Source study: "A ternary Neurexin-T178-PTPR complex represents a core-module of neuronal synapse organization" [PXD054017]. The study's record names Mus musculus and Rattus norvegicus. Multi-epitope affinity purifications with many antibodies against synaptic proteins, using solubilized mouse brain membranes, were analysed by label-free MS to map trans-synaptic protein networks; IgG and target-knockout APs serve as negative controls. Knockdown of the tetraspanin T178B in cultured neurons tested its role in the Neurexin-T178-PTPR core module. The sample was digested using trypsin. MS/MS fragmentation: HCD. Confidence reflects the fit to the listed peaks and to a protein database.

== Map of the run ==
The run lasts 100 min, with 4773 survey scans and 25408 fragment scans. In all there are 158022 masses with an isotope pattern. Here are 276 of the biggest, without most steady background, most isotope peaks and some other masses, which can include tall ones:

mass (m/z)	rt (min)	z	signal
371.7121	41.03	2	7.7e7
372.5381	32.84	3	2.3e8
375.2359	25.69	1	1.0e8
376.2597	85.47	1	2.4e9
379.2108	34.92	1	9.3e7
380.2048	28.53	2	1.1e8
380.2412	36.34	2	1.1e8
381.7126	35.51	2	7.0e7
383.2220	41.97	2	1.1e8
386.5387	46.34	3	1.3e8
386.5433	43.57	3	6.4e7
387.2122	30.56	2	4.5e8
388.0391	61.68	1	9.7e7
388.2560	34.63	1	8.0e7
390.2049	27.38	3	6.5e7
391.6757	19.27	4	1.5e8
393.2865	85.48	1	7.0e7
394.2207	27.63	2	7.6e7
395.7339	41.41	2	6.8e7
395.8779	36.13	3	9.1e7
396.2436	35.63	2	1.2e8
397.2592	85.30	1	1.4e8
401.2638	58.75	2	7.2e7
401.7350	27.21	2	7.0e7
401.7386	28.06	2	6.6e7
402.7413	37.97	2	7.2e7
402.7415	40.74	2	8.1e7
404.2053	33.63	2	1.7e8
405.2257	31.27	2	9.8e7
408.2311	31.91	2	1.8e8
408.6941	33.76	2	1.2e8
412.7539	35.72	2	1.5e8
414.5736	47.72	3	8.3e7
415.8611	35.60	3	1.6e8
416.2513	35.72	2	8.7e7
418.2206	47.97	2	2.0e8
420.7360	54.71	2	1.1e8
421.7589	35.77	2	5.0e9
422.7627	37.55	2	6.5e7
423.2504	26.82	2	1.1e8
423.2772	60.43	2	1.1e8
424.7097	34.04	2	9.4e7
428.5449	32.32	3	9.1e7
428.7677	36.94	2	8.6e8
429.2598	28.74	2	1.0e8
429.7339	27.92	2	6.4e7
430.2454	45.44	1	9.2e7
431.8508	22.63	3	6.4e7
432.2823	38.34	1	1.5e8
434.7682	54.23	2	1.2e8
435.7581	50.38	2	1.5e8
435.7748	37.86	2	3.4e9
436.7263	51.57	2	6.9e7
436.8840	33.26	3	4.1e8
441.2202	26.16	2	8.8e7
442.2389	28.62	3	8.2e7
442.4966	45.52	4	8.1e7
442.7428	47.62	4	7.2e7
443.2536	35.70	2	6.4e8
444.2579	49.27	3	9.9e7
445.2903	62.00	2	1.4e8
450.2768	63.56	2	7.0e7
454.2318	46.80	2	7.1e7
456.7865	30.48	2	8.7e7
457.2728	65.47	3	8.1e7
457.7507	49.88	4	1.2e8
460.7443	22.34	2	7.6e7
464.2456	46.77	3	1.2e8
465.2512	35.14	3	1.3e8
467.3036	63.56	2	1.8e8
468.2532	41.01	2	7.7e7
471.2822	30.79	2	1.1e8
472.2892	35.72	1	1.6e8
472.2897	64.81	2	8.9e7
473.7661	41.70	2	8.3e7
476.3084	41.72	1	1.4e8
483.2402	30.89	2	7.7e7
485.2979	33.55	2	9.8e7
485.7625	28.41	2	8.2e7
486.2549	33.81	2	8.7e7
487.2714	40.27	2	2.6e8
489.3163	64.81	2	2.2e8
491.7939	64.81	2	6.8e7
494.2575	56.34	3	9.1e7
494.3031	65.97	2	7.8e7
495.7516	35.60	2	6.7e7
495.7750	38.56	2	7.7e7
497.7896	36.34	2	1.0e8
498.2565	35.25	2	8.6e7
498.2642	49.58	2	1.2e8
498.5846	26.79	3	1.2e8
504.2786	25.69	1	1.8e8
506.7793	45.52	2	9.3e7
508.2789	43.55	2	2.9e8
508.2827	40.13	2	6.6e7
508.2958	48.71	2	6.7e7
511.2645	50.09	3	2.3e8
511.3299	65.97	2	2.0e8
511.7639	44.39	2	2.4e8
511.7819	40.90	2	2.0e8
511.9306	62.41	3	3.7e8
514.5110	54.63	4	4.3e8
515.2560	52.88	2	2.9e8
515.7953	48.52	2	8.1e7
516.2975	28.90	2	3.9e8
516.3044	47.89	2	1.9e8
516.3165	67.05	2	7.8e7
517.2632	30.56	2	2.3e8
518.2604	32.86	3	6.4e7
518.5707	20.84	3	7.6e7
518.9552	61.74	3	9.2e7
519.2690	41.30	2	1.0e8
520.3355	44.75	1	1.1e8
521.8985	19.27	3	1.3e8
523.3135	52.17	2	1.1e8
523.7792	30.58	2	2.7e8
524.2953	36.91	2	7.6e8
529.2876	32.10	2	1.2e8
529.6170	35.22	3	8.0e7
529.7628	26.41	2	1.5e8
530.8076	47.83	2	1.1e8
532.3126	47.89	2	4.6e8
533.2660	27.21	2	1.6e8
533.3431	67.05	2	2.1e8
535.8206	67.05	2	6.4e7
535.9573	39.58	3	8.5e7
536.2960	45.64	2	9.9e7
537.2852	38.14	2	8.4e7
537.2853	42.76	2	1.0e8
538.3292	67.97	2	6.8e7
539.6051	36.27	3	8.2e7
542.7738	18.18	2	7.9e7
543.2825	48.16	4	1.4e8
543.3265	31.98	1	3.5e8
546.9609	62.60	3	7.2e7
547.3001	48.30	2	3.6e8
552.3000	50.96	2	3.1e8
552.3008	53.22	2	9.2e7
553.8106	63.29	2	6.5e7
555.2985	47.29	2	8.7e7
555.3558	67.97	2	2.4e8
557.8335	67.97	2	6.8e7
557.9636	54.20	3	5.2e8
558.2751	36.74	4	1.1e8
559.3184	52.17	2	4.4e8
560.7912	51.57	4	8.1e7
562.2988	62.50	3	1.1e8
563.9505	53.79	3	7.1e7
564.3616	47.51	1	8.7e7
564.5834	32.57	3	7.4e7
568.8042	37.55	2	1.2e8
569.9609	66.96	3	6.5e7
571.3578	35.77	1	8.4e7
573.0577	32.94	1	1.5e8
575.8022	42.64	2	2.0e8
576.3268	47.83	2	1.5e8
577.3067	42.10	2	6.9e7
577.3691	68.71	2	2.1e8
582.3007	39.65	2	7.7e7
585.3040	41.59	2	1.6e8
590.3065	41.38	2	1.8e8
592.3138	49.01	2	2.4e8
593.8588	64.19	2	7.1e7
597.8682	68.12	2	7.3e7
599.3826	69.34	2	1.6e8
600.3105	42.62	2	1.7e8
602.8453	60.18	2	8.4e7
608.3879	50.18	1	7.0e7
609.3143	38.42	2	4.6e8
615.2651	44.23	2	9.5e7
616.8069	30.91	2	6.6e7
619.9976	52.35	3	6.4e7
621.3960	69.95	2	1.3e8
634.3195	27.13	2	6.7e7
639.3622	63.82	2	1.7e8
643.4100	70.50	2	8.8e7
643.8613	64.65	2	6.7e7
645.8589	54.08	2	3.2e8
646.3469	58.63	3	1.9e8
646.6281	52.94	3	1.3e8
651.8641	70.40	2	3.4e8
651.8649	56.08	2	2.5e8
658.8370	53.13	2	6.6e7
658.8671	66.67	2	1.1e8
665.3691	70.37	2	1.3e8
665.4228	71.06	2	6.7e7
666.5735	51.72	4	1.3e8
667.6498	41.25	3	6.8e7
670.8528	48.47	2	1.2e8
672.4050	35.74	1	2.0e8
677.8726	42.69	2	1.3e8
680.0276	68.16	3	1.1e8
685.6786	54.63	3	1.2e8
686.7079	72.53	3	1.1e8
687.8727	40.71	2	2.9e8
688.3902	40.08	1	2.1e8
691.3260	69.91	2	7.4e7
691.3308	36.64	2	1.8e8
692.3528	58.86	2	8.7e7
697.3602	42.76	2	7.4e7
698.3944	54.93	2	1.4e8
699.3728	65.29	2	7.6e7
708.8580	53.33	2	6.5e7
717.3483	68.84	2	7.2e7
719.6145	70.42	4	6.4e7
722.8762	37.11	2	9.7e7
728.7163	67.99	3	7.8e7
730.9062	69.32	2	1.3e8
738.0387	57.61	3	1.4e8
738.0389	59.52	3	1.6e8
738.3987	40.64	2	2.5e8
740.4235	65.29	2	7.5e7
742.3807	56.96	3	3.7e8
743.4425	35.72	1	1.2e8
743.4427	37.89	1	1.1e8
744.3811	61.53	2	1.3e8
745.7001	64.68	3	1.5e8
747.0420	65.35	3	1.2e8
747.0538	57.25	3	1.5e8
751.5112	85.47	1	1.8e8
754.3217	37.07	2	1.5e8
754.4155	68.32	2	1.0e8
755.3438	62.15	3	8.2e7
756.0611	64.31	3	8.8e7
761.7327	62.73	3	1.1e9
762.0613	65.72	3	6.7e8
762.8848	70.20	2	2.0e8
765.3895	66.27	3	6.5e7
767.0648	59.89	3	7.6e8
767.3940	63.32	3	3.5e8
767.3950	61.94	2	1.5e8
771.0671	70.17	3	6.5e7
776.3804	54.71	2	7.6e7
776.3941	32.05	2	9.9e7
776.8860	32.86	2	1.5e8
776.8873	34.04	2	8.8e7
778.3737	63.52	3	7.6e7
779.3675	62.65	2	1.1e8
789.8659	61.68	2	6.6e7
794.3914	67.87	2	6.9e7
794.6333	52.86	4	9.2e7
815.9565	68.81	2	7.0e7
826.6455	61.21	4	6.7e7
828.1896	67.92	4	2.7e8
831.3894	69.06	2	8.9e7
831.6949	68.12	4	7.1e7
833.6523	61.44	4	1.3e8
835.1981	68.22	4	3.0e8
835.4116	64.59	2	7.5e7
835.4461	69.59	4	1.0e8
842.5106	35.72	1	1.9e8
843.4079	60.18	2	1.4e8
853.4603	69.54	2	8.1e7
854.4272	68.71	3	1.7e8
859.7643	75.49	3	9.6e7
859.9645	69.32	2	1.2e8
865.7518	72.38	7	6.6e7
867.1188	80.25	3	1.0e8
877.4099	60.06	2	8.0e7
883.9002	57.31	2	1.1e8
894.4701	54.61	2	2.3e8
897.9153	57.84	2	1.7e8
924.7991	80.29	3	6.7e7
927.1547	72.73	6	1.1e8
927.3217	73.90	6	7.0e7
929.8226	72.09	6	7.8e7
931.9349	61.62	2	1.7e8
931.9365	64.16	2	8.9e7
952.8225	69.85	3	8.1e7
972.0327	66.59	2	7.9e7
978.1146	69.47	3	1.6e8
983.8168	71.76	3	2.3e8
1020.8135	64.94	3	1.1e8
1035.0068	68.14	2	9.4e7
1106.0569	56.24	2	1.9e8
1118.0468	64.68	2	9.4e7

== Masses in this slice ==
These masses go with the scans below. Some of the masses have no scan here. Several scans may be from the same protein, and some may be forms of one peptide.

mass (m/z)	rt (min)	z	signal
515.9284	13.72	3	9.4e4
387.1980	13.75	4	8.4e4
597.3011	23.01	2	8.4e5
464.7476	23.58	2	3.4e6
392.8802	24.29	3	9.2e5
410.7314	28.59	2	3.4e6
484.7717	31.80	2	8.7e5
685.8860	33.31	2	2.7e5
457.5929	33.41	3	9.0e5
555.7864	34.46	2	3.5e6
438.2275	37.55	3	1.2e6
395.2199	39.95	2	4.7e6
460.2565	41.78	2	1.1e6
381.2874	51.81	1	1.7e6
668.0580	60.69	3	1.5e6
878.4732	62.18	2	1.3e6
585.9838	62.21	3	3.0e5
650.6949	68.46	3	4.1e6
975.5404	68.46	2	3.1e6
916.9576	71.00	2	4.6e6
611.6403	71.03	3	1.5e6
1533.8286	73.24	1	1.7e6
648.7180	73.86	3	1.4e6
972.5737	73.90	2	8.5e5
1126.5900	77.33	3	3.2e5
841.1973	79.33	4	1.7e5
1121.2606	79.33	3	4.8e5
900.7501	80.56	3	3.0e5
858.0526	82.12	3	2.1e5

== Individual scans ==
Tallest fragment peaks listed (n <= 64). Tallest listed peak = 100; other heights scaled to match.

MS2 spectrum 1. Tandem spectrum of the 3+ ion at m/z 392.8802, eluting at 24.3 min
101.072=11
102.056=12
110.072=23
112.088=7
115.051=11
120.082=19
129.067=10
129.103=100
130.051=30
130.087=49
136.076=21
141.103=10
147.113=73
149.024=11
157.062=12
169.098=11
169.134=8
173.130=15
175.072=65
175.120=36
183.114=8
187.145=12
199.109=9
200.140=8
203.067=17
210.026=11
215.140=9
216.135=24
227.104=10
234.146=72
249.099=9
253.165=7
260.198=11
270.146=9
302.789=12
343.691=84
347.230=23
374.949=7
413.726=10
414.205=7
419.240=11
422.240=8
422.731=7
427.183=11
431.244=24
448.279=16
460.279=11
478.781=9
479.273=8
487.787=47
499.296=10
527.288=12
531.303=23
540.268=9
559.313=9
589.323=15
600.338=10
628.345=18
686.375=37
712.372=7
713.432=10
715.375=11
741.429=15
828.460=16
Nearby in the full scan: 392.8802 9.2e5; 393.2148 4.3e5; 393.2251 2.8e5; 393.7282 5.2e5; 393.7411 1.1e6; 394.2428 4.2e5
Ions assigned: y1 = 147.113, y2 = 234.146, y3 = 347.230, y4 = 448.279, y7 2+ = 431.244, y8 2+ = 487.787, y9 2+ = 531.303, b2 = 203.067, y1-H2O = 129.103, y1-NH3 = 130.087, y2-H2O = 216.135, y5-NH3 = 559.313, y7-H2O 2+ = 422.240, y7-NH3 2+ = 422.731, y8-H2O 2+ = 478.781, y8-NH3 2+ = 479.273, a2 = 175.072, imm. Q = 101.072, imm. E = 102.056, imm. R-NH3 = 112.088
Match: DSLREQTLSK (very strong, 99%)
From: IQ motif and SEC7 domain-containing protein 1 (Iqsec1, Q8R0S2, Mus musculus)

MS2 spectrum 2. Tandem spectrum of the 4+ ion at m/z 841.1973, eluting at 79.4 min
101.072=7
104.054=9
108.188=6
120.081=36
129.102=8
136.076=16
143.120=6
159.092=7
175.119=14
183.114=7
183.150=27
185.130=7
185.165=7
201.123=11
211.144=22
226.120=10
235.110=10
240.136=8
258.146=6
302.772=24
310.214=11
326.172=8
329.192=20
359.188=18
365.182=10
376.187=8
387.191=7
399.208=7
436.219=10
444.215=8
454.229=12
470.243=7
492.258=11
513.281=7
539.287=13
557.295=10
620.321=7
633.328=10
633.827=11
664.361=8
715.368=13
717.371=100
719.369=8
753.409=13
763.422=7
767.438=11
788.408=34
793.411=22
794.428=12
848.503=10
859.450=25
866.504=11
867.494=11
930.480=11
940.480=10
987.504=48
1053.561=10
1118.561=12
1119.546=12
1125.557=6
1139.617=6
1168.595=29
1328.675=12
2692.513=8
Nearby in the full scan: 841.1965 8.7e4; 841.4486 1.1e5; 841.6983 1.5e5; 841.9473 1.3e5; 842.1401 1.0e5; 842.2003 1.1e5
Ions assigned: y1 = 175.119, y3 = 329.192, y4 = 492.258, y5 = 620.321, y6 = 717.371, y6 2+ = 359.188, y7 = 788.408, y8 = 859.450, y9 = 930.480, y10 = 987.504, y11 = 1118.561, y13 = 1328.675, b3 = 258.146, b5 = 444.215, b6 = 557.295, b8 = 767.438, b9 = 866.504, b3-H2O = 240.136, b6-H2O = 539.287, b9-H2O = 848.503, internal-SL-H2O = 183.114, internal-LP-CO = 183.150, internal-LA = 185.130, internal-SL = 201.123, internal-LP = 211.144, internal-PQ = 226.120, internal-PLV = 310.214, internal-DLP = 326.172, internal-FLD = 376.187, internal-SLAD = 387.191, internal-PLMG = 399.208, internal-PPTSA = 454.229, internal-PLMGA = 470.243, internal-PLEFLD = 715.368, imm. Q = 101.072, imm. M = 104.054, imm. F = 120.081, imm. Y = 136.076
Match: GSLADLPLVPPTSAPLEFLDPLMGAAAPQYPGR (very strong, 99%)
From: Serine/threonine-protein kinase LMTK3 (Lmtk3, Q5XJV6, Mus musculus)

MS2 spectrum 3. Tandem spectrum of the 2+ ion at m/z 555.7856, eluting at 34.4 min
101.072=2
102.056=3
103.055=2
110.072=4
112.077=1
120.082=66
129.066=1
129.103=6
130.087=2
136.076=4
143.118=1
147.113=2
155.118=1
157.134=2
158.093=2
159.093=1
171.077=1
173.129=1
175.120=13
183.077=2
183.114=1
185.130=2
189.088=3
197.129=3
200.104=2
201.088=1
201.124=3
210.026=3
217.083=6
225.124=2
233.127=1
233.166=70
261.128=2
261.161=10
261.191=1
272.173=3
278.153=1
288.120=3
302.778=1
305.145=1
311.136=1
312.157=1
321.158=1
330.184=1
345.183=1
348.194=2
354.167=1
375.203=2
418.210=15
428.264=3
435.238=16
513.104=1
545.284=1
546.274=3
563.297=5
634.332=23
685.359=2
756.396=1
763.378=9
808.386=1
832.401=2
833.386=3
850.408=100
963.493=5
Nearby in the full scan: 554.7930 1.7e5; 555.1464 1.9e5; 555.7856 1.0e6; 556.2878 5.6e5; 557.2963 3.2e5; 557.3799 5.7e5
Ions assigned: y1 = 175.120, y3 = 435.238, y4 = 563.297, y5 = 634.332, y6 = 763.378, y7 = 850.408, y8 = 963.493, b2 = 261.161, b3 = 348.194, y1-NH3 = 158.093, y2-NH3 = 321.158, y3-NH3 = 418.210, y4-H2O = 545.284, y4-NH3 = 546.274, y7-H2O = 832.401, y7-NH3 = 833.386, b3-H2O = 330.184, a2 = 233.166, internal-IS-CO = 173.129, internal-EA-H2O = 183.077, internal-IS-H2O = 183.114, internal-SE-CO = 189.088, internal-AQ = 200.104, internal-EA = 201.088, internal-IS = 201.124, internal-SE = 217.083, internal-SEA = 288.120, imm. Q = 101.072, imm. E = 102.056, imm. F = 120.082, imm. Y = 136.076
Match: FISEAQPYR (very strong, 99%)
From: Serine/threonine-protein kinase LMTK3 (Lmtk3, Q5XJV6, Mus musculus)

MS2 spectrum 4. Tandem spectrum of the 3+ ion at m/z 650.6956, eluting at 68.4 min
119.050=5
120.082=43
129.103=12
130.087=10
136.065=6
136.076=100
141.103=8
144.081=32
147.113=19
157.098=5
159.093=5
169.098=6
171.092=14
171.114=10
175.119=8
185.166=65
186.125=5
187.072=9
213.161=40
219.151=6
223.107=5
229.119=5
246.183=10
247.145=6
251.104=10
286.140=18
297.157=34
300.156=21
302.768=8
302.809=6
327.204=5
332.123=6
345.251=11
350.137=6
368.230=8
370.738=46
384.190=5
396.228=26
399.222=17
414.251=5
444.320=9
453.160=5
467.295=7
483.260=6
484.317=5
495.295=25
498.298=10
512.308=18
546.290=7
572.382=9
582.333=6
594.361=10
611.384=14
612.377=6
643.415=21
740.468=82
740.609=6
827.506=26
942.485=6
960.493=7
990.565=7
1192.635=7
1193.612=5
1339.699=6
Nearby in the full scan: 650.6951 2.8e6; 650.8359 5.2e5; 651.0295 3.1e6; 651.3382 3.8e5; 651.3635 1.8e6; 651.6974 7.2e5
Ions assigned: y1 = 147.113, y2 = 246.183, y3 = 345.251, y4 = 444.320, y5 = 572.382, y6 = 643.415, y7 = 740.468, y7 2+ = 370.738, y8 = 827.506, y8 2+ = 414.251, y9 = 990.565, y11 = 1192.635, y12 = 1339.699, b2 = 213.161, b5 = 512.308, b6 = 611.384, b9 = 960.493, y1-H2O = 129.103, y1-NH3 = 130.087, b9-H2O = 942.485, a2 = 185.166, a5 = 484.317, internal-PA-CO = 141.103, internal-PA = 169.098, internal-LG = 171.114, internal-GE = 187.072, internal-VF-CO = 219.151, internal-YS-CO = 223.107, internal-EV = 229.119, internal-VF = 247.145, internal-YS = 251.104, internal-GEV = 286.140, internal-PAQ = 297.157, internal-LGE = 300.156, internal-QVV = 327.204, internal-FSD-H2O = 332.123, internal-FSD = 350.137, internal-SPAQ = 384.190, internal-PAQV = 396.228, internal-LGEV = 399.222, internal-PAQVV = 495.295, internal-PAQVVV = 594.361, imm. F = 120.082, imm. Y = 136.076
Match: VILGEVFSDYSPAQVVVK (very strong, 99%)
From: Serine/threonine-protein kinase LMTK3 (Lmtk3, Q5XJV6, Mus musculus)

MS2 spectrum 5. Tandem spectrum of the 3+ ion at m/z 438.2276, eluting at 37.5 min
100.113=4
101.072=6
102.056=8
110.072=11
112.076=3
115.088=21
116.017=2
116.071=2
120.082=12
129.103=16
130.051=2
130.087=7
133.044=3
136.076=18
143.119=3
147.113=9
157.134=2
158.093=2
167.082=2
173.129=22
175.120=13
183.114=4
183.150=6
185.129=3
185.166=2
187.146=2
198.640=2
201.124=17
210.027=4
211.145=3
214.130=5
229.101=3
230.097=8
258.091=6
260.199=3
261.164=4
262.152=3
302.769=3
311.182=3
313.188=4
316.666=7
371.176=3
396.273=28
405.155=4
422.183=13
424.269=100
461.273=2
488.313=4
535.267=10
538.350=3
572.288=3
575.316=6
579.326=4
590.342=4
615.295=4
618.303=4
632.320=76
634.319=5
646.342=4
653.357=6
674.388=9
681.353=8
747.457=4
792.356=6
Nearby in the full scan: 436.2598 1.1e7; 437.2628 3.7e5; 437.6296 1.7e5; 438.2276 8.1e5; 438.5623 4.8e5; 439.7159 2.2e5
Ions assigned: y1 = 175.120, y2 = 262.152, y3 = 422.183, y4 = 535.267, y5 = 632.320, y5 2+ = 316.666, y6 = 792.356, b2 = 214.130, b3 = 311.182, b4 = 424.269, b5 2+ = 261.164, b6 = 681.353, y1-NH3 = 158.093, y3-NH3 = 405.155, y5-NH3 = 615.295, a4 = 396.273, a6 = 653.357, internal-PL-CO = 183.150, internal-PL = 211.145, internal-PC[Carbamidomethyl]-CO = 230.097, internal-PC[Carbamidomethyl] = 258.091, internal-LPC[Carbamidomethyl] = 371.176, imm. C(cam) = 133.044
Match: RGPLPC[Carbamidomethyl]PLC[Carbamidomethyl]SR (very strong, 99%)
From: Serine/threonine-protein kinase LMTK3 (Lmtk3, Q5XJV6, Mus musculus)

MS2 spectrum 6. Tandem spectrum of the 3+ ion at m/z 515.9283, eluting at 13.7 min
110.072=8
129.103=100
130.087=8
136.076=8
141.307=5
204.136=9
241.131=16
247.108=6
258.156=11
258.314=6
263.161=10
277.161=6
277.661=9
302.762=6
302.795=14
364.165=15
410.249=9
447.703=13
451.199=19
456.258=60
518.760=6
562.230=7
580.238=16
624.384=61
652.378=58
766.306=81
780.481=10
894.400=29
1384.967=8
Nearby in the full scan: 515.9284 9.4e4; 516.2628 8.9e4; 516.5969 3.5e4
Ions assigned: y2 = 204.136, y3 = 364.165, y4 = 451.199, y5 = 580.238, y7 = 766.306, y8 = 894.400, y8 2+ = 447.703, b2 = 258.156, b4 = 456.258, b5 2+ = 277.161, b6 = 652.378, b7 = 780.481, y1-H2O = 129.103, y1-NH3 = 130.087, y5-H2O = 562.230, b2-NH3 = 241.131, b8-H2O 2+ = 410.249, a6 = 624.384
Match: TRPTPVKGEESC[Carbamidomethyl]GK (very strong, 99%)
From: Leucine-rich repeat-containing protein 7 (Lrrc7, P70587, Rattus norvegicus)

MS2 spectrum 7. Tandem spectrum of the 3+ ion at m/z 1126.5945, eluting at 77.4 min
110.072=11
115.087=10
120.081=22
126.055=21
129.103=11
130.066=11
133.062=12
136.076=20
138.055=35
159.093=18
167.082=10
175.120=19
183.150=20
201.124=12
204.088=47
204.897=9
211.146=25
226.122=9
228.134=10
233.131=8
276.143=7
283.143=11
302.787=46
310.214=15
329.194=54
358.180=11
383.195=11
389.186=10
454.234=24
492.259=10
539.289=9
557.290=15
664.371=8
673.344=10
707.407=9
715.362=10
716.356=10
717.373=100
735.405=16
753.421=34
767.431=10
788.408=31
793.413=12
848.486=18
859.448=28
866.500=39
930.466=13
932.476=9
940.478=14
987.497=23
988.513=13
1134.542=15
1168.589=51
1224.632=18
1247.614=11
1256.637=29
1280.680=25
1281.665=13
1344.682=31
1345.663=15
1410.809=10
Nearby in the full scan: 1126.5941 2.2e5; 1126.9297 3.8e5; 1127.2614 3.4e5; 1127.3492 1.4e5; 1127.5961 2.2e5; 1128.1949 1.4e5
Relative to scan 2, the neutral mass is about 16.00 Da heavier. Shared peaks include that scan's y1, y3, y4, y6, y7, y8, y9 and y10. Moved by the same mass: scan 2's y11 to 1134.542, y13 to 1344.682.
Ions assigned: y1 = 175.120, y3 = 329.194, y4 = 492.259, y6 = 717.373, y7 = 788.408, y8 = 859.448, y9 = 930.466, y10 = 987.497, y11 = 1134.542, y12 = 1247.614, y13 = 1344.682, y24 2+ = 1256.637, b6 = 557.290, b8 = 767.431, b9 = 866.500, y13-CH4SO = 1280.680, y24-CH4SO 2+ = 1224.632, b6-H2O = 539.289, b9-H2O = 848.486, internal-LP-CO = 183.150, internal-SL = 201.124, internal-LP = 211.146, internal-PQ = 226.122, internal-PLV = 310.214, internal-PLM[Oxidation] = 358.180, internal-PPTS = 383.195, internal-PQY = 389.186, internal-PPTSA = 454.234, imm. F = 120.081, imm. Y = 136.076
Match: GSLADLPLVPPTSAPLEFLDPLM[Oxidation]GAAAPQYPGR (strong, 90%)
From: Serine/threonine-protein kinase LMTK3 (Lmtk3, Q5XJV6, Mus musculus)

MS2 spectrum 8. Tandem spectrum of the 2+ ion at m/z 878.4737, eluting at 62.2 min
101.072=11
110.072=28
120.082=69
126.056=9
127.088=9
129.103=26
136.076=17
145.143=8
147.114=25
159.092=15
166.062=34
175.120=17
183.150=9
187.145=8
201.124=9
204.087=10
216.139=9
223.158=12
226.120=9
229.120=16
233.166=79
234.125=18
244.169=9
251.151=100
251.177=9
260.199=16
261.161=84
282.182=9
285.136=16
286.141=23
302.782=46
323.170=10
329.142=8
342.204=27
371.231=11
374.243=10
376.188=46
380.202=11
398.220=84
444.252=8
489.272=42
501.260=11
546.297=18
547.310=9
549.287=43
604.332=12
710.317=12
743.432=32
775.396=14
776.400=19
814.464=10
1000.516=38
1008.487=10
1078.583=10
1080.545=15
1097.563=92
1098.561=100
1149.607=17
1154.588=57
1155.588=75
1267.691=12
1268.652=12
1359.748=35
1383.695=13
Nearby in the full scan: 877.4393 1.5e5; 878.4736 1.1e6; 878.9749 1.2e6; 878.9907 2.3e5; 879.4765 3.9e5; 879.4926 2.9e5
Ions assigned: y1 = 147.114, y2 = 260.199, y5 = 604.332, y7 = 775.396, y9 = 1000.516, y10 = 1097.563, y10 2+ = 549.287, y11 = 1154.588, b2 = 261.161, b3 = 374.243, b4 = 489.272, y1-H2O = 129.103, y3-NH3 = 371.231, y10-NH3 = 1080.545, a2 = 233.166, internal-DLG = 286.141, internal-PPQ = 323.170, internal-LDL = 342.204, internal-FLD = 376.188, imm. Q = 101.072, imm. F = 120.082, y10 13C = 1098.561, y11 13C = 1155.588
Match: LFLDLGPPQGNSEQIK (very strong, 99%)
From: Serine/threonine-protein kinase LMTK3 (Lmtk3, Q5XJV6, Mus musculus)

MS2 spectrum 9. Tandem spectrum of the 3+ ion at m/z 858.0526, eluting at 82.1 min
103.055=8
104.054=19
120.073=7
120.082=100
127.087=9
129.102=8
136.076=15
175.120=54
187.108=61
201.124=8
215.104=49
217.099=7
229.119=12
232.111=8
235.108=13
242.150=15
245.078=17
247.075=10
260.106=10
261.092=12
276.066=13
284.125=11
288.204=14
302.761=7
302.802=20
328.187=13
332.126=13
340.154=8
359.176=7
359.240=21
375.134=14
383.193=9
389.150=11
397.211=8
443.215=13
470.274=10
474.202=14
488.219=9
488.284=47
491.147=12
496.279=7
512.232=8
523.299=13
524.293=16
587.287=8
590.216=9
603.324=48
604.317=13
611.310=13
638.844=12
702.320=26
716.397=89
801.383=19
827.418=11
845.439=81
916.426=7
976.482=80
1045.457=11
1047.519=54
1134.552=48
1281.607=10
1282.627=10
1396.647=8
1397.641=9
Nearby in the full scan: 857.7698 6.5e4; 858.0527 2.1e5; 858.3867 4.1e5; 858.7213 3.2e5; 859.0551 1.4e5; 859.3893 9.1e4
Ions assigned: y1 = 175.120, y2 = 288.204, y3 = 359.240, y4 = 488.284, y6 = 716.397, y7 = 845.439, y8 = 976.482, y9 = 1047.519, y10 = 1134.552, y12 = 1396.647, b2 = 215.104, b3 = 328.187, b4 = 443.215, b6 = 702.320, b7 = 801.383, b9 = 1045.457, y4-H2O = 470.274, a2 = 187.108, internal-LD-CO = 201.124, internal-FS-H2O = 217.099, internal-LD = 229.119, internal-C[Carbamidomethyl]V-CO = 232.111, internal-FS = 235.108, internal-DE = 245.078, internal-MD = 247.075, internal-C[Carbamidomethyl]V = 260.106, internal-EM = 261.092, internal-DC[Carbamidomethyl] = 276.066, internal-AME = 332.126, internal-C[Carbamidomethyl]VV = 359.176, internal-DC[Carbamidomethyl]V = 375.134, internal-LDC[Carbamidomethyl] = 389.150, internal-DC[Carbamidomethyl]VV = 474.202, internal-VLDC[Carbamidomethyl] = 488.219, internal-DEMD = 491.147, imm. M = 104.054, imm. F = 120.082, y12 13C = 1397.641
Match: DVLDC[Carbamidomethyl]VVDEMDFSAMELDEALR (very strong, 99%)
From: IQ motif and SEC7 domain-containing protein 1 (Iqsec1, Q8R0S2, Mus musculus)

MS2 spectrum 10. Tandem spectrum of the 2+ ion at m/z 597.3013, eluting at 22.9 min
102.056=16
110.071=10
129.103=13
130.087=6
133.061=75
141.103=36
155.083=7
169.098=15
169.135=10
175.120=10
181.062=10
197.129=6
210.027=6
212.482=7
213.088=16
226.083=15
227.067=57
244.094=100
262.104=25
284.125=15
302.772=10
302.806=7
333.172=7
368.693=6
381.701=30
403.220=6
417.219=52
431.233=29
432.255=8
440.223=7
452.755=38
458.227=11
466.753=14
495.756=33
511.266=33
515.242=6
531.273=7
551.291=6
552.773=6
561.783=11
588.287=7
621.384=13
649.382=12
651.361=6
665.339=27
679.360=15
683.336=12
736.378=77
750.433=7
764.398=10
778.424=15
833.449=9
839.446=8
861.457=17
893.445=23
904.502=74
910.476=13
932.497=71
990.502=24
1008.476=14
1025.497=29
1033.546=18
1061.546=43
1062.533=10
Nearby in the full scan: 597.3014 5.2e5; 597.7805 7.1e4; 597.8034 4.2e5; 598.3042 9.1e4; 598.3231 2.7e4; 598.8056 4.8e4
Ions assigned: y1 = 133.061, y2 = 262.104, y4 = 458.227, y5 = 515.242, y7 = 683.336, y8 = 839.446, y9 = 910.476, y10 = 1025.497, y11 2+ = 561.783, b2 = 169.098, b3 = 284.125, b5 = 511.266, b7 = 679.360, b8 = 736.378, b8 2+ = 368.693, b9 2+ = 417.219, b10 = 932.497, b10 2+ = 466.753, b11 = 1061.546, b11 2+ = 531.273, y2-H2O = 244.094, y9-NH3 = 893.445, y10-NH3 = 1008.476, y11-H2O 2+ = 552.773, a2 = 141.103, a7 = 651.361, a10 = 904.502, a11 = 1033.546, p-H2O 2+ = 588.287, internal-GP = 155.083, internal-PV-CO = 169.135, internal-PV = 197.129, internal-PD = 213.088, imm. E = 102.056
Match: APDARPAGPVEN (very strong, 99%)
From: Serine/threonine-protein kinase LMTK3 (Lmtk3, Q5XJV6, Mus musculus)

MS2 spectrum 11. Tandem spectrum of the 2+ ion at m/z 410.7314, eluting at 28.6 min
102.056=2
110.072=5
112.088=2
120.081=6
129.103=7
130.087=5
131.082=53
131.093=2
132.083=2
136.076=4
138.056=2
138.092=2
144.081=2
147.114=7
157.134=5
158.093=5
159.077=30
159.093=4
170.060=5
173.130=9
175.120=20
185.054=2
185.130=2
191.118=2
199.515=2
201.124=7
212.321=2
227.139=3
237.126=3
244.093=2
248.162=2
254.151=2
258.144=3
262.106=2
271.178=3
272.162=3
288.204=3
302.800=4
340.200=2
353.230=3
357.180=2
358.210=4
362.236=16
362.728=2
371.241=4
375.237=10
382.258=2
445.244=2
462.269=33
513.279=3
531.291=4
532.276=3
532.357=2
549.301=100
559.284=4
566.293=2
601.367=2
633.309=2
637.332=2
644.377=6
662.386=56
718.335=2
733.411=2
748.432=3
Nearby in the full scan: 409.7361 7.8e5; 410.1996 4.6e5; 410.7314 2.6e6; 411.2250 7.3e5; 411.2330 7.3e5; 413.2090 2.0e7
Ions assigned: y1 = 175.120, y2 = 288.204, y3 = 375.237, y4 = 462.269, y5 = 549.301, y6 = 662.386, b2 = 159.077, b3 = 272.162, y1-NH3 = 158.093, y2-NH3 = 271.178, y3-NH3 = 358.210, y4-NH3 = 445.244, y5-H2O = 531.291, y5-NH3 = 532.276, y6-H2O = 644.377, b3-H2O = 254.151, a2 = 131.082, internal-AL-CO = 157.134, internal-LS-CO = 173.130, internal-AL = 185.130, internal-LS = 201.124, internal-SSS-H2O = 244.093, internal-SSS = 262.106, imm. R-NH3 = 112.088
Match: SALSSSLR (very strong, 99%)
From: IQ motif and SEC7 domain-containing protein 1 (Iqsec1, Q8R0S2, Mus musculus)

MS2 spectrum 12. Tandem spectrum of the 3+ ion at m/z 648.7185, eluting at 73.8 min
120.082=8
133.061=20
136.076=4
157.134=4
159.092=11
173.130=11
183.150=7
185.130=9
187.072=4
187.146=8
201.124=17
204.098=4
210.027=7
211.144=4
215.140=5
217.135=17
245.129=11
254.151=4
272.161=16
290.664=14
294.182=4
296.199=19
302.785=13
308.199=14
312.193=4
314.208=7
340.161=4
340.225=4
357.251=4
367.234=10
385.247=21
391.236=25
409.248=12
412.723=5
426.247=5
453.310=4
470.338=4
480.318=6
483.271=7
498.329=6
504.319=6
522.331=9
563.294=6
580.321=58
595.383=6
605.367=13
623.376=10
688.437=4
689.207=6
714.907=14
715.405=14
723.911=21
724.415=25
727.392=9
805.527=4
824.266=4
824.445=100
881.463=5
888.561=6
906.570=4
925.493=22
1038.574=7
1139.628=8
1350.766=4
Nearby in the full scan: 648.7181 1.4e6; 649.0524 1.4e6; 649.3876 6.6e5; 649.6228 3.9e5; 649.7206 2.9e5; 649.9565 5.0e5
Ions assigned: y4 = 426.247, y5 = 483.271, y6 = 580.321, y6 2+ = 290.664, y7 = 727.392, y8 = 824.445, y8 2+ = 412.723, y9 = 925.493, y10 = 1038.574, y11 = 1139.628, y14 2+ = 723.911, b2 = 201.124, b3 = 314.208, b4 = 385.247, b5 = 498.329, b6 = 595.383, b8 = 805.527, b9 = 906.570, y6-NH3 = 563.294, y14-H2O 2+ = 714.907, y14-NH3 2+ = 715.405, b3-H2O = 296.199, b4-H2O = 367.234, b5-H2O = 480.318, b9-H2O = 888.561, a2 = 173.130, a4 = 357.251, a5 = 470.338, internal-LA-CO = 157.134, internal-LP-CO = 183.150, internal-LA = 185.130, internal-LT-CO = 187.146, internal-LP = 211.144, internal-LT = 215.140, internal-PF-CO = 217.135, internal-PF = 245.129, internal-SLA-H2O = 254.151, internal-SLA = 272.161, internal-PLT-H2O = 294.182, internal-LPP = 308.199, internal-PLT = 312.193, internal-PPLT = 409.248, internal-PPLTL = 522.331, internal-PPLTLT = 623.376, imm. F = 120.082, y14 2+ 13C = 724.415
Match: LSLALPPLTLTPFPGPGPR (very strong, 99%)
From: Serine/threonine-protein kinase LMTK3 (Lmtk3, Q5XJV6, Mus musculus)

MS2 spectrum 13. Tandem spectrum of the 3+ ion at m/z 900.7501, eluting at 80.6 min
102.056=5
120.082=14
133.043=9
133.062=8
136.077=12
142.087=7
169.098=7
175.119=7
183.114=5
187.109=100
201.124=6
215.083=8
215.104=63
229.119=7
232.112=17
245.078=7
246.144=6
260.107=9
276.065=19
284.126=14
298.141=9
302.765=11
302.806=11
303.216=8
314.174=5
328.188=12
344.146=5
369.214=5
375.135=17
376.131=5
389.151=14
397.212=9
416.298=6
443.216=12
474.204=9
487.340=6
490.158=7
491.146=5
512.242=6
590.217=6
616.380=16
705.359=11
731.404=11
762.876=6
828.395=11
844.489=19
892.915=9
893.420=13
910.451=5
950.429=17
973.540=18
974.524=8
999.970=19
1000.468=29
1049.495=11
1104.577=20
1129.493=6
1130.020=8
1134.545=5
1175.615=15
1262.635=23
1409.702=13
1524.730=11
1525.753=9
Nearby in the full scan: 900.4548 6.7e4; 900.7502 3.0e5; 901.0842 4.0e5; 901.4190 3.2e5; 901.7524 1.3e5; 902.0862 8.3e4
Relative to scan 9, this peptide measures about 128.09 Da heavier. The peaks in common include that scan's b2, b3 and b4. Shifted by that mass: that scan's y1 to 303.216 (y2 here), y2 to 416.298 (y3 here), y3 to 487.340 (y4 here), y4 to 616.380 (y5 here), y6 to 844.489 (y7 here).
Ions assigned: y2 = 303.216, y3 = 416.298, y4 = 487.340, y5 = 616.380, y6 = 731.404, y7 = 844.489, y8 = 973.540, y9 = 1104.577, y10 = 1175.615, y11 = 1262.635, y12 = 1409.702, y12 2+ = 705.359, y13 = 1524.730, y13 2+ = 762.876, y14 2+ = 828.395, y15 2+ = 892.915, y16 2+ = 950.429, y17 2+ = 999.970, y18 2+ = 1049.495, y19 2+ = 1129.493, b2 = 215.104, b3 = 328.188, b4 = 443.216, a2 = 187.109, internal-LD-CO = 201.124, internal-LD = 229.119, internal-C[Carbamidomethyl]V-CO = 232.112, internal-DE = 245.078, internal-C[Carbamidomethyl]V = 260.107, internal-DC[Carbamidomethyl] = 276.065, internal-VVD = 314.174, internal-VDE = 344.146, internal-DC[Carbamidomethyl]V = 375.135, internal-LDC[Carbamidomethyl] = 389.151, internal-DC[Carbamidomethyl]VV = 474.204, internal-DEMD = 491.146, imm. E = 102.056, imm. F = 120.082, imm. C(cam) = 133.043, y15 2+ 13C = 893.420, y17 2+ 13C = 1000.468
Match: DVLDC[Carbamidomethyl]VVDEMDFSAMELDEALRK (very strong, 99%)
From: IQ motif and SEC7 domain-containing protein 1 (Iqsec1, Q8R0S2, Mus musculus)

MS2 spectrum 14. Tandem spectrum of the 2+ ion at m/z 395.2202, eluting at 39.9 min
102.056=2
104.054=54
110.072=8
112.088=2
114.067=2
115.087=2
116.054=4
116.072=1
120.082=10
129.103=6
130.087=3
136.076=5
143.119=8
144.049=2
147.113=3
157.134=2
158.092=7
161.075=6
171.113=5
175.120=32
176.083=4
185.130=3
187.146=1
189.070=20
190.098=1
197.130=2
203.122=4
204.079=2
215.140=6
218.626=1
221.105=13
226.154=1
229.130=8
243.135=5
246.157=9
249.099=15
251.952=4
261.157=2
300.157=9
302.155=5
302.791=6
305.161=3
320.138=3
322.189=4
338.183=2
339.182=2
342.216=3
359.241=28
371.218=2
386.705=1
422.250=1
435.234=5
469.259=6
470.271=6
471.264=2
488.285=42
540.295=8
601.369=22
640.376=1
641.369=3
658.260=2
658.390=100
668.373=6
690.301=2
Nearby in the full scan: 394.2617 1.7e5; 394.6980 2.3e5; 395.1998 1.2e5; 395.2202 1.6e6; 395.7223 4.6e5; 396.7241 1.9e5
Ions assigned: y1 = 175.120, y2 = 246.157, y3 = 359.241, y4 = 488.285, y5 = 601.369, y6 = 658.390, b2 = 189.070, b3 = 302.155, y1-NH3 = 158.092, y2-NH3 = 229.130, y3-NH3 = 342.216, y4-H2O = 470.271, y6-H2O = 640.376, y6-NH3 = 641.369, a2 = 161.075, p-NH3 2+ = 386.705, internal-GL-CO = 143.119, internal-IA-CO = 157.134, internal-GL = 171.113, internal-IA = 185.130, internal-LE-CO = 215.140, internal-LE = 243.135, internal-GLE = 300.157, imm. E = 102.056, imm. M = 104.054, imm. R-NH3 = 112.088
Match: MGLEIAR (very strong, 99%)
From: Serine/threonine-protein kinase LMTK3 (Lmtk3, Q5XJV6, Mus musculus)

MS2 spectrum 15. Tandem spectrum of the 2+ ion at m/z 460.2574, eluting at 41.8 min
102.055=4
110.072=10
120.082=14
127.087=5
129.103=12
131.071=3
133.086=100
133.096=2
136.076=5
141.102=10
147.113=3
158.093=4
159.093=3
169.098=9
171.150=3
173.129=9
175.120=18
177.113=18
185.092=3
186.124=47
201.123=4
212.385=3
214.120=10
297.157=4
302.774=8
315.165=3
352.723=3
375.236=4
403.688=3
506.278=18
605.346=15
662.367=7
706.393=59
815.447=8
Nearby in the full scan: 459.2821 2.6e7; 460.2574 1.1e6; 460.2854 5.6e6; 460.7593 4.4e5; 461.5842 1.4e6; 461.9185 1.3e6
Ions assigned: y1 = 175.120, y3 = 375.236, y4 = 506.278, y5 = 605.346, y6 = 706.393, b2 = 214.120, b3 = 315.165, y1-NH3 = 158.093, b3-H2O = 297.157, a2 = 186.124, internal-VT-CO = 173.129, internal-VT = 201.123
Match: NVTVMSLR (very strong, 99%)
From: Leucine-rich repeat-containing protein 7 (Lrrc7, P70587, Rattus norvegicus)

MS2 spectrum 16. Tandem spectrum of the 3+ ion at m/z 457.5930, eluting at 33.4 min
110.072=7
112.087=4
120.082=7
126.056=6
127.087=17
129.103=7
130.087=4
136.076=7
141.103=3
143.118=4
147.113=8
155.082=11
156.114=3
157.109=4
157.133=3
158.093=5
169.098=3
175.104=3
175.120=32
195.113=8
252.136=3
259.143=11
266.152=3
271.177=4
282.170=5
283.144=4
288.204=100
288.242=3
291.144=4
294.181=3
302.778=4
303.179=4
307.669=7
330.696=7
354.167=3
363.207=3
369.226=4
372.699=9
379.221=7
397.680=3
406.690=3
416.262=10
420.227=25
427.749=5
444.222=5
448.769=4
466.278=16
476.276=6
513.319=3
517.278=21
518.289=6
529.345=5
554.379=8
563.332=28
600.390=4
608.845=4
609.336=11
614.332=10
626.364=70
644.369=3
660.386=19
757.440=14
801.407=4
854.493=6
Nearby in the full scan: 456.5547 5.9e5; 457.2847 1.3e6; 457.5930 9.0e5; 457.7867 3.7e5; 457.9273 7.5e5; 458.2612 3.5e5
Ions assigned: y1 = 175.120, y3 = 369.226, y4 = 466.278, y5 = 563.332, y5 2+ = 282.170, y6 = 660.386, y6 2+ = 330.696, y7 = 757.440, y7 2+ = 379.221, y8 = 854.493, y8 2+ = 427.749, y9 2+ = 476.276, y12 2+ = 608.845, b2 = 155.082, b3 = 252.136, b5 = 420.227, b6 = 517.278, b7 = 614.332, y1-H2O = 157.109, y1-NH3 = 158.093, a2 = 127.087, internal-PPA = 266.152, internal-PPPA = 363.207, imm. R-NH3 = 112.087
Match: GPPPAPPPPPPPPR (very strong, 99%)
From: Serine/threonine-protein kinase LMTK3 (Lmtk3, Q5XJV6, Mus musculus)

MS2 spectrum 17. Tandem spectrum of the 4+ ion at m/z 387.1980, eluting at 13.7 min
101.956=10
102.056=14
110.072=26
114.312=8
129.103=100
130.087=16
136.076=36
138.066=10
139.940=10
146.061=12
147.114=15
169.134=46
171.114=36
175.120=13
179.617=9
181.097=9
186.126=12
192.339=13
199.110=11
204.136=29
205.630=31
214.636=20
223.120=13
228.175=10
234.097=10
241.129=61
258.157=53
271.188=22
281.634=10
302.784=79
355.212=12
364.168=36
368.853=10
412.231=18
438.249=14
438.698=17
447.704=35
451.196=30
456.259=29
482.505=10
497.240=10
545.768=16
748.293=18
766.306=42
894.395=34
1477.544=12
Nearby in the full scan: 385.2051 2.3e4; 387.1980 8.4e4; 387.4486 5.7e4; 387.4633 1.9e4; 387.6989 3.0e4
Same neutral mass as scan 6, at another charge and at about the same time. Shared peaks include that scan's b2, b4, y2, y3, y4, y7, y8 and y8 2+.
Ions assigned: y1 = 147.114, y2 = 204.136, y3 = 364.168, y4 = 451.196, y7 = 766.306, y8 = 894.395, y8 2+ = 447.704, y9 2+ = 497.240, y10 2+ = 545.768, b2 = 258.157, b3 = 355.212, b4 = 456.259, y1-H2O = 129.103, y1-NH3 = 130.087, y2-H2O = 186.126, y7-H2O = 748.293, y8-H2O 2+ = 438.698, b2-NH3 = 241.129, b4-H2O = 438.249, internal-PT-CO = 171.114, internal-PT-H2O = 181.097, internal-PT = 199.110, imm. E = 102.056
Match: TRPTPVKGEESC[Carbamidomethyl]GK (very strong, 99%)
From: Leucine-rich repeat-containing protein 7 (Lrrc7, P70587, Rattus norvegicus)

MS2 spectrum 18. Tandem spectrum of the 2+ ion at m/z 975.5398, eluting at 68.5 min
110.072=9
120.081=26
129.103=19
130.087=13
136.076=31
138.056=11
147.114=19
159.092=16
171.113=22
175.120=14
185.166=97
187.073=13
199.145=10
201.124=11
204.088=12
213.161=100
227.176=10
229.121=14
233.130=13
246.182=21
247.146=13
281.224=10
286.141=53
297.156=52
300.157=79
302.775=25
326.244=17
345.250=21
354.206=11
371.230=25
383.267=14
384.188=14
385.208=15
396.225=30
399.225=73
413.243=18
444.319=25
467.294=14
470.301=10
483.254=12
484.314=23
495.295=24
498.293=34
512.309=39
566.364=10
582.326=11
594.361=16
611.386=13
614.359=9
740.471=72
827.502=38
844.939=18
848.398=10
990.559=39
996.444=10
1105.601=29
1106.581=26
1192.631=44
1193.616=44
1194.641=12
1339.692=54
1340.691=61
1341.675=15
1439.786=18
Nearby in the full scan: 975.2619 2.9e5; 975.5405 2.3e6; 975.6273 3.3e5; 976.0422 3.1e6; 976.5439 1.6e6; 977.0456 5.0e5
Same neutral mass as scan 4, in a different charge state and at about the same time. Recurring here: that scan's y2, y3, y4, y7, y8, y9, y11 and y12.
Ions assigned: y1 = 147.114, y2 = 246.182, y3 = 345.250, y4 = 444.319, y7 = 740.471, y8 = 827.502, y9 = 990.559, y10 = 1105.601, y11 = 1192.631, y12 = 1339.692, b2 = 213.161, b3 = 326.244, b4 = 383.267, b5 = 512.309, b6 = 611.386, y1-H2O = 129.103, y1-NH3 = 130.087, a2 = 185.166, a5 = 484.314, internal-LG = 171.113, internal-GE = 187.073, internal-VV = 199.145, internal-EV-CO = 201.124, internal-IL = 227.176, internal-EV = 229.121, internal-VF = 247.146, internal-GEV = 286.141, internal-PAQ = 297.156, internal-LGE = 300.157, internal-SPAQ = 384.188, internal-PAQV = 396.225, internal-LGEV = 399.225, internal-ILGE = 413.243, internal-PAQVV = 495.295, internal-PAQVVV = 594.361, imm. F = 120.081, imm. Y = 136.076, y12 13C = 1340.691
Match: VILGEVFSDYSPAQVVVK (very strong, 99%)
From: Serine/threonine-protein kinase LMTK3 (Lmtk3, Q5XJV6, Mus musculus)

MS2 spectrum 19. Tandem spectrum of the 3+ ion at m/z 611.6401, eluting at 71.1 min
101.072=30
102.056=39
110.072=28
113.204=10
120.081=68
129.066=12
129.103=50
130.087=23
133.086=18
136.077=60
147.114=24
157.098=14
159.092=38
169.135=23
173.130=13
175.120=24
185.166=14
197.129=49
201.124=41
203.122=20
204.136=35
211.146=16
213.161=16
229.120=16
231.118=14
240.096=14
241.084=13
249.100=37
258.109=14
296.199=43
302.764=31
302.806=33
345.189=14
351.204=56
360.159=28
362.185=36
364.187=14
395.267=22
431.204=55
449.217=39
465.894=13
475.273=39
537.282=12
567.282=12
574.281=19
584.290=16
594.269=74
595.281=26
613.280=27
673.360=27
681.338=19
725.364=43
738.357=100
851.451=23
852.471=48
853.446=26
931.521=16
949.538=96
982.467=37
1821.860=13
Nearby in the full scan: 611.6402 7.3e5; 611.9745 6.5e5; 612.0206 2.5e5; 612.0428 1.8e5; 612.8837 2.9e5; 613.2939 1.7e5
Ions assigned: y1 = 147.114, y2 = 204.136, y3 = 351.204, y4 = 537.282, y6 = 681.338, y7 = 738.357, y8 = 851.451, b2 = 249.100, b3 = 362.185, b4 = 449.217, b6 = 725.364, b8 = 982.467, y1-H2O = 129.103, y1-NH3 = 130.087, b4-H2O = 431.204, b5-H2O = 594.269, internal-LS-CO = 173.130, internal-LS = 201.124, internal-QE = 258.109, internal-LSY = 364.187, imm. Q = 101.072, imm. E = 102.056, imm. H = 110.072, imm. F = 120.081, imm. Y = 136.077, imm. W = 159.092
Match: [Gln->pyro-Glu]-QHLSYLQEIGSGWFGK (very strong, 99%)
From: Serine/threonine-protein kinase LMTK3 (Lmtk3, Q5XJV6, Mus musculus)

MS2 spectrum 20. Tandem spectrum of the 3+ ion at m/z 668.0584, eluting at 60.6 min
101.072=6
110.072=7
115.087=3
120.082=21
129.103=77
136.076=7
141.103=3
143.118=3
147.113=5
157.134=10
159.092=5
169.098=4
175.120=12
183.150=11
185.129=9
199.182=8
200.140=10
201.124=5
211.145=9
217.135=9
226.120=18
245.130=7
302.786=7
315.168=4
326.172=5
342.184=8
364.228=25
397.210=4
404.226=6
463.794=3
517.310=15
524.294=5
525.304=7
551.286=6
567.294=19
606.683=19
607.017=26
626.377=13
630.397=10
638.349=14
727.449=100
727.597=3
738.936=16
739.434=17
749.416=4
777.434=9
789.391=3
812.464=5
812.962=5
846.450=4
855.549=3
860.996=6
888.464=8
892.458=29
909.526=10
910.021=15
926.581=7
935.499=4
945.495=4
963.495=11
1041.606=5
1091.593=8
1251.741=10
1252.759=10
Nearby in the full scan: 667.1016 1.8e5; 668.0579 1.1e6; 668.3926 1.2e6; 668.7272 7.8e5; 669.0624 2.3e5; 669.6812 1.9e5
Ions assigned: y1 = 175.120, y3 = 404.226, y4 = 517.310, y5 = 630.397, y6 = 727.449, y6 2+ = 364.228, y7 = 855.549, y8 = 926.581, y8 2+ = 463.794, y9 = 1041.606, y11 = 1251.741, y11 2+ = 626.377, y13 2+ = 738.936, y14 2+ = 812.464, y15 2+ = 860.996, y16 2+ = 909.526, y16 3+ = 606.683, b2 = 185.129, a2 = 157.134, internal-AP-CO = 141.103, internal-AP = 169.098, internal-PL-CO = 183.150, internal-AK = 200.140, internal-PL = 211.145, internal-PF-CO = 217.135, internal-PQ = 226.120, internal-PF = 245.130, internal-DAK = 315.168, internal-PLD = 326.172, internal-PPF = 342.184, internal-PLDA = 397.210, internal-PLDAK = 525.304, internal-PQPLD = 551.286, internal-PPFPQ = 567.294, imm. Q = 101.072, imm. F = 120.082, y16 3+ 13C = 607.017, y13 2+ 13C = 739.434, y14 2+ 13C = 812.962, y16 2+ 13C = 910.021
Match: IAPPFPQPLDAKPLLTQR (very strong, 99%)
From: Leucine-rich repeat-containing protein 7 (Lrrc7, P70587, Rattus norvegicus)

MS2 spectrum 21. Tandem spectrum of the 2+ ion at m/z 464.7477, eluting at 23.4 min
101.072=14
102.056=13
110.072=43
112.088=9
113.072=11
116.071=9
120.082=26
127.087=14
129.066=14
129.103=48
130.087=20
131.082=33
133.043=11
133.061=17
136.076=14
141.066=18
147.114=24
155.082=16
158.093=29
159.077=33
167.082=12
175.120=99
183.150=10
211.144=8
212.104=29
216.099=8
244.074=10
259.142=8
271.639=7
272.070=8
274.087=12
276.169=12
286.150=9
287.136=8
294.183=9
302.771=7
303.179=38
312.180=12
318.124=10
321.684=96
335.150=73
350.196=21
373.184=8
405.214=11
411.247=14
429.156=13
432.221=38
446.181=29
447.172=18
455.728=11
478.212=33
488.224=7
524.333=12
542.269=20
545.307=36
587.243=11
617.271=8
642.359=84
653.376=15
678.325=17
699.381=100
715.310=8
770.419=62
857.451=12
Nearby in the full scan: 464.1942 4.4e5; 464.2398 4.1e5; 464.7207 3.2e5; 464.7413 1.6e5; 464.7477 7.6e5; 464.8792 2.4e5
Ions assigned: y1 = 175.120, y2 = 303.179, y3 = 432.221, y4 = 545.307, y5 = 642.359, y5 2+ = 321.684, y6 = 699.381, y6 2+ = 350.196, y7 = 770.419, y8 = 857.451, b2 = 159.077, b4 = 287.136, y1-NH3 = 158.093, y2-NH3 = 286.150, b2-H2O = 141.066, b3-H2O = 212.104, a2 = 131.082, a4 = 259.142, internal-GP-CO = 127.087, internal-AG = 129.066, internal-GP = 155.082, internal-PL-CO = 183.150, internal-PL = 211.144, internal-SAG = 216.099, imm. Q = 101.072, imm. E = 102.056, imm. R-NH3 = 112.088
Match: ASAGPLEQR (very strong, 99%)
From: Serine/threonine-protein kinase LMTK3 (Lmtk3, Q5XJV6, Mus musculus)

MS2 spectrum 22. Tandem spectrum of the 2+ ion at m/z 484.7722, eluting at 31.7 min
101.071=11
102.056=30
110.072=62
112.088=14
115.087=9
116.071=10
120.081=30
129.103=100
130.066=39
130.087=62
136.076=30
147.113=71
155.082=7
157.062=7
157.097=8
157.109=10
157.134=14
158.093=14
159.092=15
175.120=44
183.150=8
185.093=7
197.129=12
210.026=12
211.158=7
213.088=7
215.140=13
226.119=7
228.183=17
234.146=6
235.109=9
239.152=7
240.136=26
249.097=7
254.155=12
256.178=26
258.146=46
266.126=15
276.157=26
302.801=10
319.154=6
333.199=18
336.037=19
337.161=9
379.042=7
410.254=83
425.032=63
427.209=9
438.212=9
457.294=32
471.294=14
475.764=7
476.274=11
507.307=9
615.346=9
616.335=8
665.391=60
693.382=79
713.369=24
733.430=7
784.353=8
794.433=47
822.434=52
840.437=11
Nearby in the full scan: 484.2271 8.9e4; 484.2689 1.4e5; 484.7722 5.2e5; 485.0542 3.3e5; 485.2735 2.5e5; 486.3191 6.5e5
Ions assigned: y1 = 147.113, y2 = 276.157, y6 = 713.369, b2 = 256.178, b4 = 410.254, b5 = 507.307, b5 2+ = 254.155, b6 = 693.382, b7 = 822.434, y1-H2O = 129.103, y1-NH3 = 130.087, y2-H2O = 258.146, y7-H2O = 794.433, b2-NH3 = 239.152, a2 = 228.183, a6 = 665.391, p-H2O 2+ = 475.764, imm. E = 102.056, imm. R-NH3 = 112.088, imm. W = 159.092
Match: RVPGPWEK (very strong, 99%)
From: Serine/threonine-protein kinase LMTK3 (Lmtk3, Q5XJV6, Mus musculus)

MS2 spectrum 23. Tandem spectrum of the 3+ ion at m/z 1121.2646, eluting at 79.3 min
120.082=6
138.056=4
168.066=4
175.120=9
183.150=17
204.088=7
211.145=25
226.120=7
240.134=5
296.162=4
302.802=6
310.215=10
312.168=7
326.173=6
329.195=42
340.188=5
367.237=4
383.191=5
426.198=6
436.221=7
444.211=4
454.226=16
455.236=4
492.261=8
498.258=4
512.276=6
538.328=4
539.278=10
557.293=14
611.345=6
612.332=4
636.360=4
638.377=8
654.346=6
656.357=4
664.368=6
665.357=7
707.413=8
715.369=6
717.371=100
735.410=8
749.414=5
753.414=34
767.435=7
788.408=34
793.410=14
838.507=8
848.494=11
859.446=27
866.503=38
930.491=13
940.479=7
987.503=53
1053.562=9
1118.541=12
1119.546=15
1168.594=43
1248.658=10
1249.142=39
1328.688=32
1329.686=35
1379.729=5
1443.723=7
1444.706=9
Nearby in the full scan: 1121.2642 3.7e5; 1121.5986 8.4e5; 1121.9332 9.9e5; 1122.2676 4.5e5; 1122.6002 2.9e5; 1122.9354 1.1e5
Same neutral mass as scan 2, at another charge and at about the same time. Recurring here: scan 2's y4, y6, y7, y8, y9, y10, y11 and y13.
Ions assigned: y1 = 175.120, y3 = 329.195, y4 = 492.261, y6 = 717.371, y7 = 788.408, y8 = 859.446, y9 = 930.491, y10 = 987.503, y11 = 1118.541, y13 = 1328.688, y14 = 1443.723, b5 = 444.211, b6 = 557.293, b7 = 654.346, b8 = 767.435, b9 = 866.503, y3-NH3 = 312.168, b3-H2O = 240.134, b5-H2O = 426.198, b6-H2O = 539.278, b8-H2O = 749.414, b9-H2O = 848.494, a9 = 838.507, internal-LP-CO = 183.150, internal-LP = 211.145, internal-PQ = 226.120, internal-PPT = 296.162, internal-PLV = 310.215, internal-DLP = 326.173, internal-PLE = 340.188, internal-PLEFLD = 715.369, imm. F = 120.082, y11 13C = 1119.546, y13 13C = 1329.686
Match: GSLADLPLVPPTSAPLEFLDPLMGAAAPQYPGR (very strong, 99%)
From: Serine/threonine-protein kinase LMTK3 (Lmtk3, Q5XJV6, Mus musculus)

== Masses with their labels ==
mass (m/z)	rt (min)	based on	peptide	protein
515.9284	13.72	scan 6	TRPTPVKGEESC[Carbamidomethyl]GK	Lrrc7
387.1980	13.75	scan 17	TRPTPVKGEESC[Carbamidomethyl]GK	Lrrc7
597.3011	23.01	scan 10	APDARPAGPVEN	Lmtk3
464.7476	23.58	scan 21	ASAGPLEQR	Lmtk3
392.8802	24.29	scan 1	DSLREQTLSK	Iqsec1
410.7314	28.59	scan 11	SALSSSLR	Iqsec1
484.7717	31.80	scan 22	RVPGPWEK	Lmtk3
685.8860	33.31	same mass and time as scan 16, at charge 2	GPPPAPPPPPPPPR	Lmtk3
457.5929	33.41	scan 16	GPPPAPPPPPPPPR	Lmtk3
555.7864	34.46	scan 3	FISEAQPYR	Lmtk3
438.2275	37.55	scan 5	RGPLPC[Carbamidomethyl]PLC[Carbamidomethyl]SR	Lmtk3
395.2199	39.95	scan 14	MGLEIAR	Lmtk3
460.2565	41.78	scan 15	NVTVMSLR	Lrrc7
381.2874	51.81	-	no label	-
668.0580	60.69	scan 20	IAPPFPQPLDAKPLLTQR	Lrrc7
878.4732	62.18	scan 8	LFLDLGPPQGNSEQIK	Lmtk3
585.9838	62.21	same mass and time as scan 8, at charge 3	LFLDLGPPQGNSEQIK	Lmtk3
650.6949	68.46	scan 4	VILGEVFSDYSPAQVVVK	Lmtk3
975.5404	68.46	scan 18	VILGEVFSDYSPAQVVVK	Lmtk3
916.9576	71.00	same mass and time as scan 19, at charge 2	[Gln->pyro-Glu]-QHLSYLQEIGSGWFGK	Lmtk3
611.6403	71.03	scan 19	[Gln->pyro-Glu]-QHLSYLQEIGSGWFGK	Lmtk3
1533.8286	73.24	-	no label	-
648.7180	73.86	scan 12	LSLALPPLTLTPFPGPGPR	Lmtk3
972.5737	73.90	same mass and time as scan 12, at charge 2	LSLALPPLTLTPFPGPGPR	Lmtk3
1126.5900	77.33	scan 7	GSLADLPLVPPTSAPLEFLDPLM[Oxidation]GAAAPQYPGR	Lmtk3
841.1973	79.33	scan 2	GSLADLPLVPPTSAPLEFLDPLMGAAAPQYPGR	Lmtk3
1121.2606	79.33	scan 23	GSLADLPLVPPTSAPLEFLDPLMGAAAPQYPGR	Lmtk3
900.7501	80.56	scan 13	DVLDC[Carbamidomethyl]VVDEMDFSAMELDEALRK	Iqsec1
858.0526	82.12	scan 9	DVLDC[Carbamidomethyl]VVDEMDFSAMELDEALR	Iqsec1

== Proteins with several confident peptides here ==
- Scans 1, 9, 11 and 13: 4 peptides of IQ motif and SEC7 domain-containing protein 1 (Iqsec1, Q8R0S2, Mus musculus). These scans cover residues 491-500, 586-608 and 918-925 of its 961 residues.
- Scans 2, 3, 4, 5, 7, 8, 10, 12, 14, 16, 18, 19, 21, 22 and 23: 12 peptides of Serine/threonine-protein kinase LMTK3 (Lmtk3, Q5XJV6, Mus musculus). These scans cover residues 131-164, 168-176, 178-186, 246-252, 661-671, 712-758, 1006-1013, 1181-1196, 1202-1220 and 1413-1424 of its 1424 residues.
- Scans 6, 15, 17 and 20: 3 peptides of Leucine-rich repeat-containing protein 7 (Lrrc7, P70587, Rattus norvegicus). These scans cover residues 346-353, 726-743 and 1252-1265 of its 1490 residues.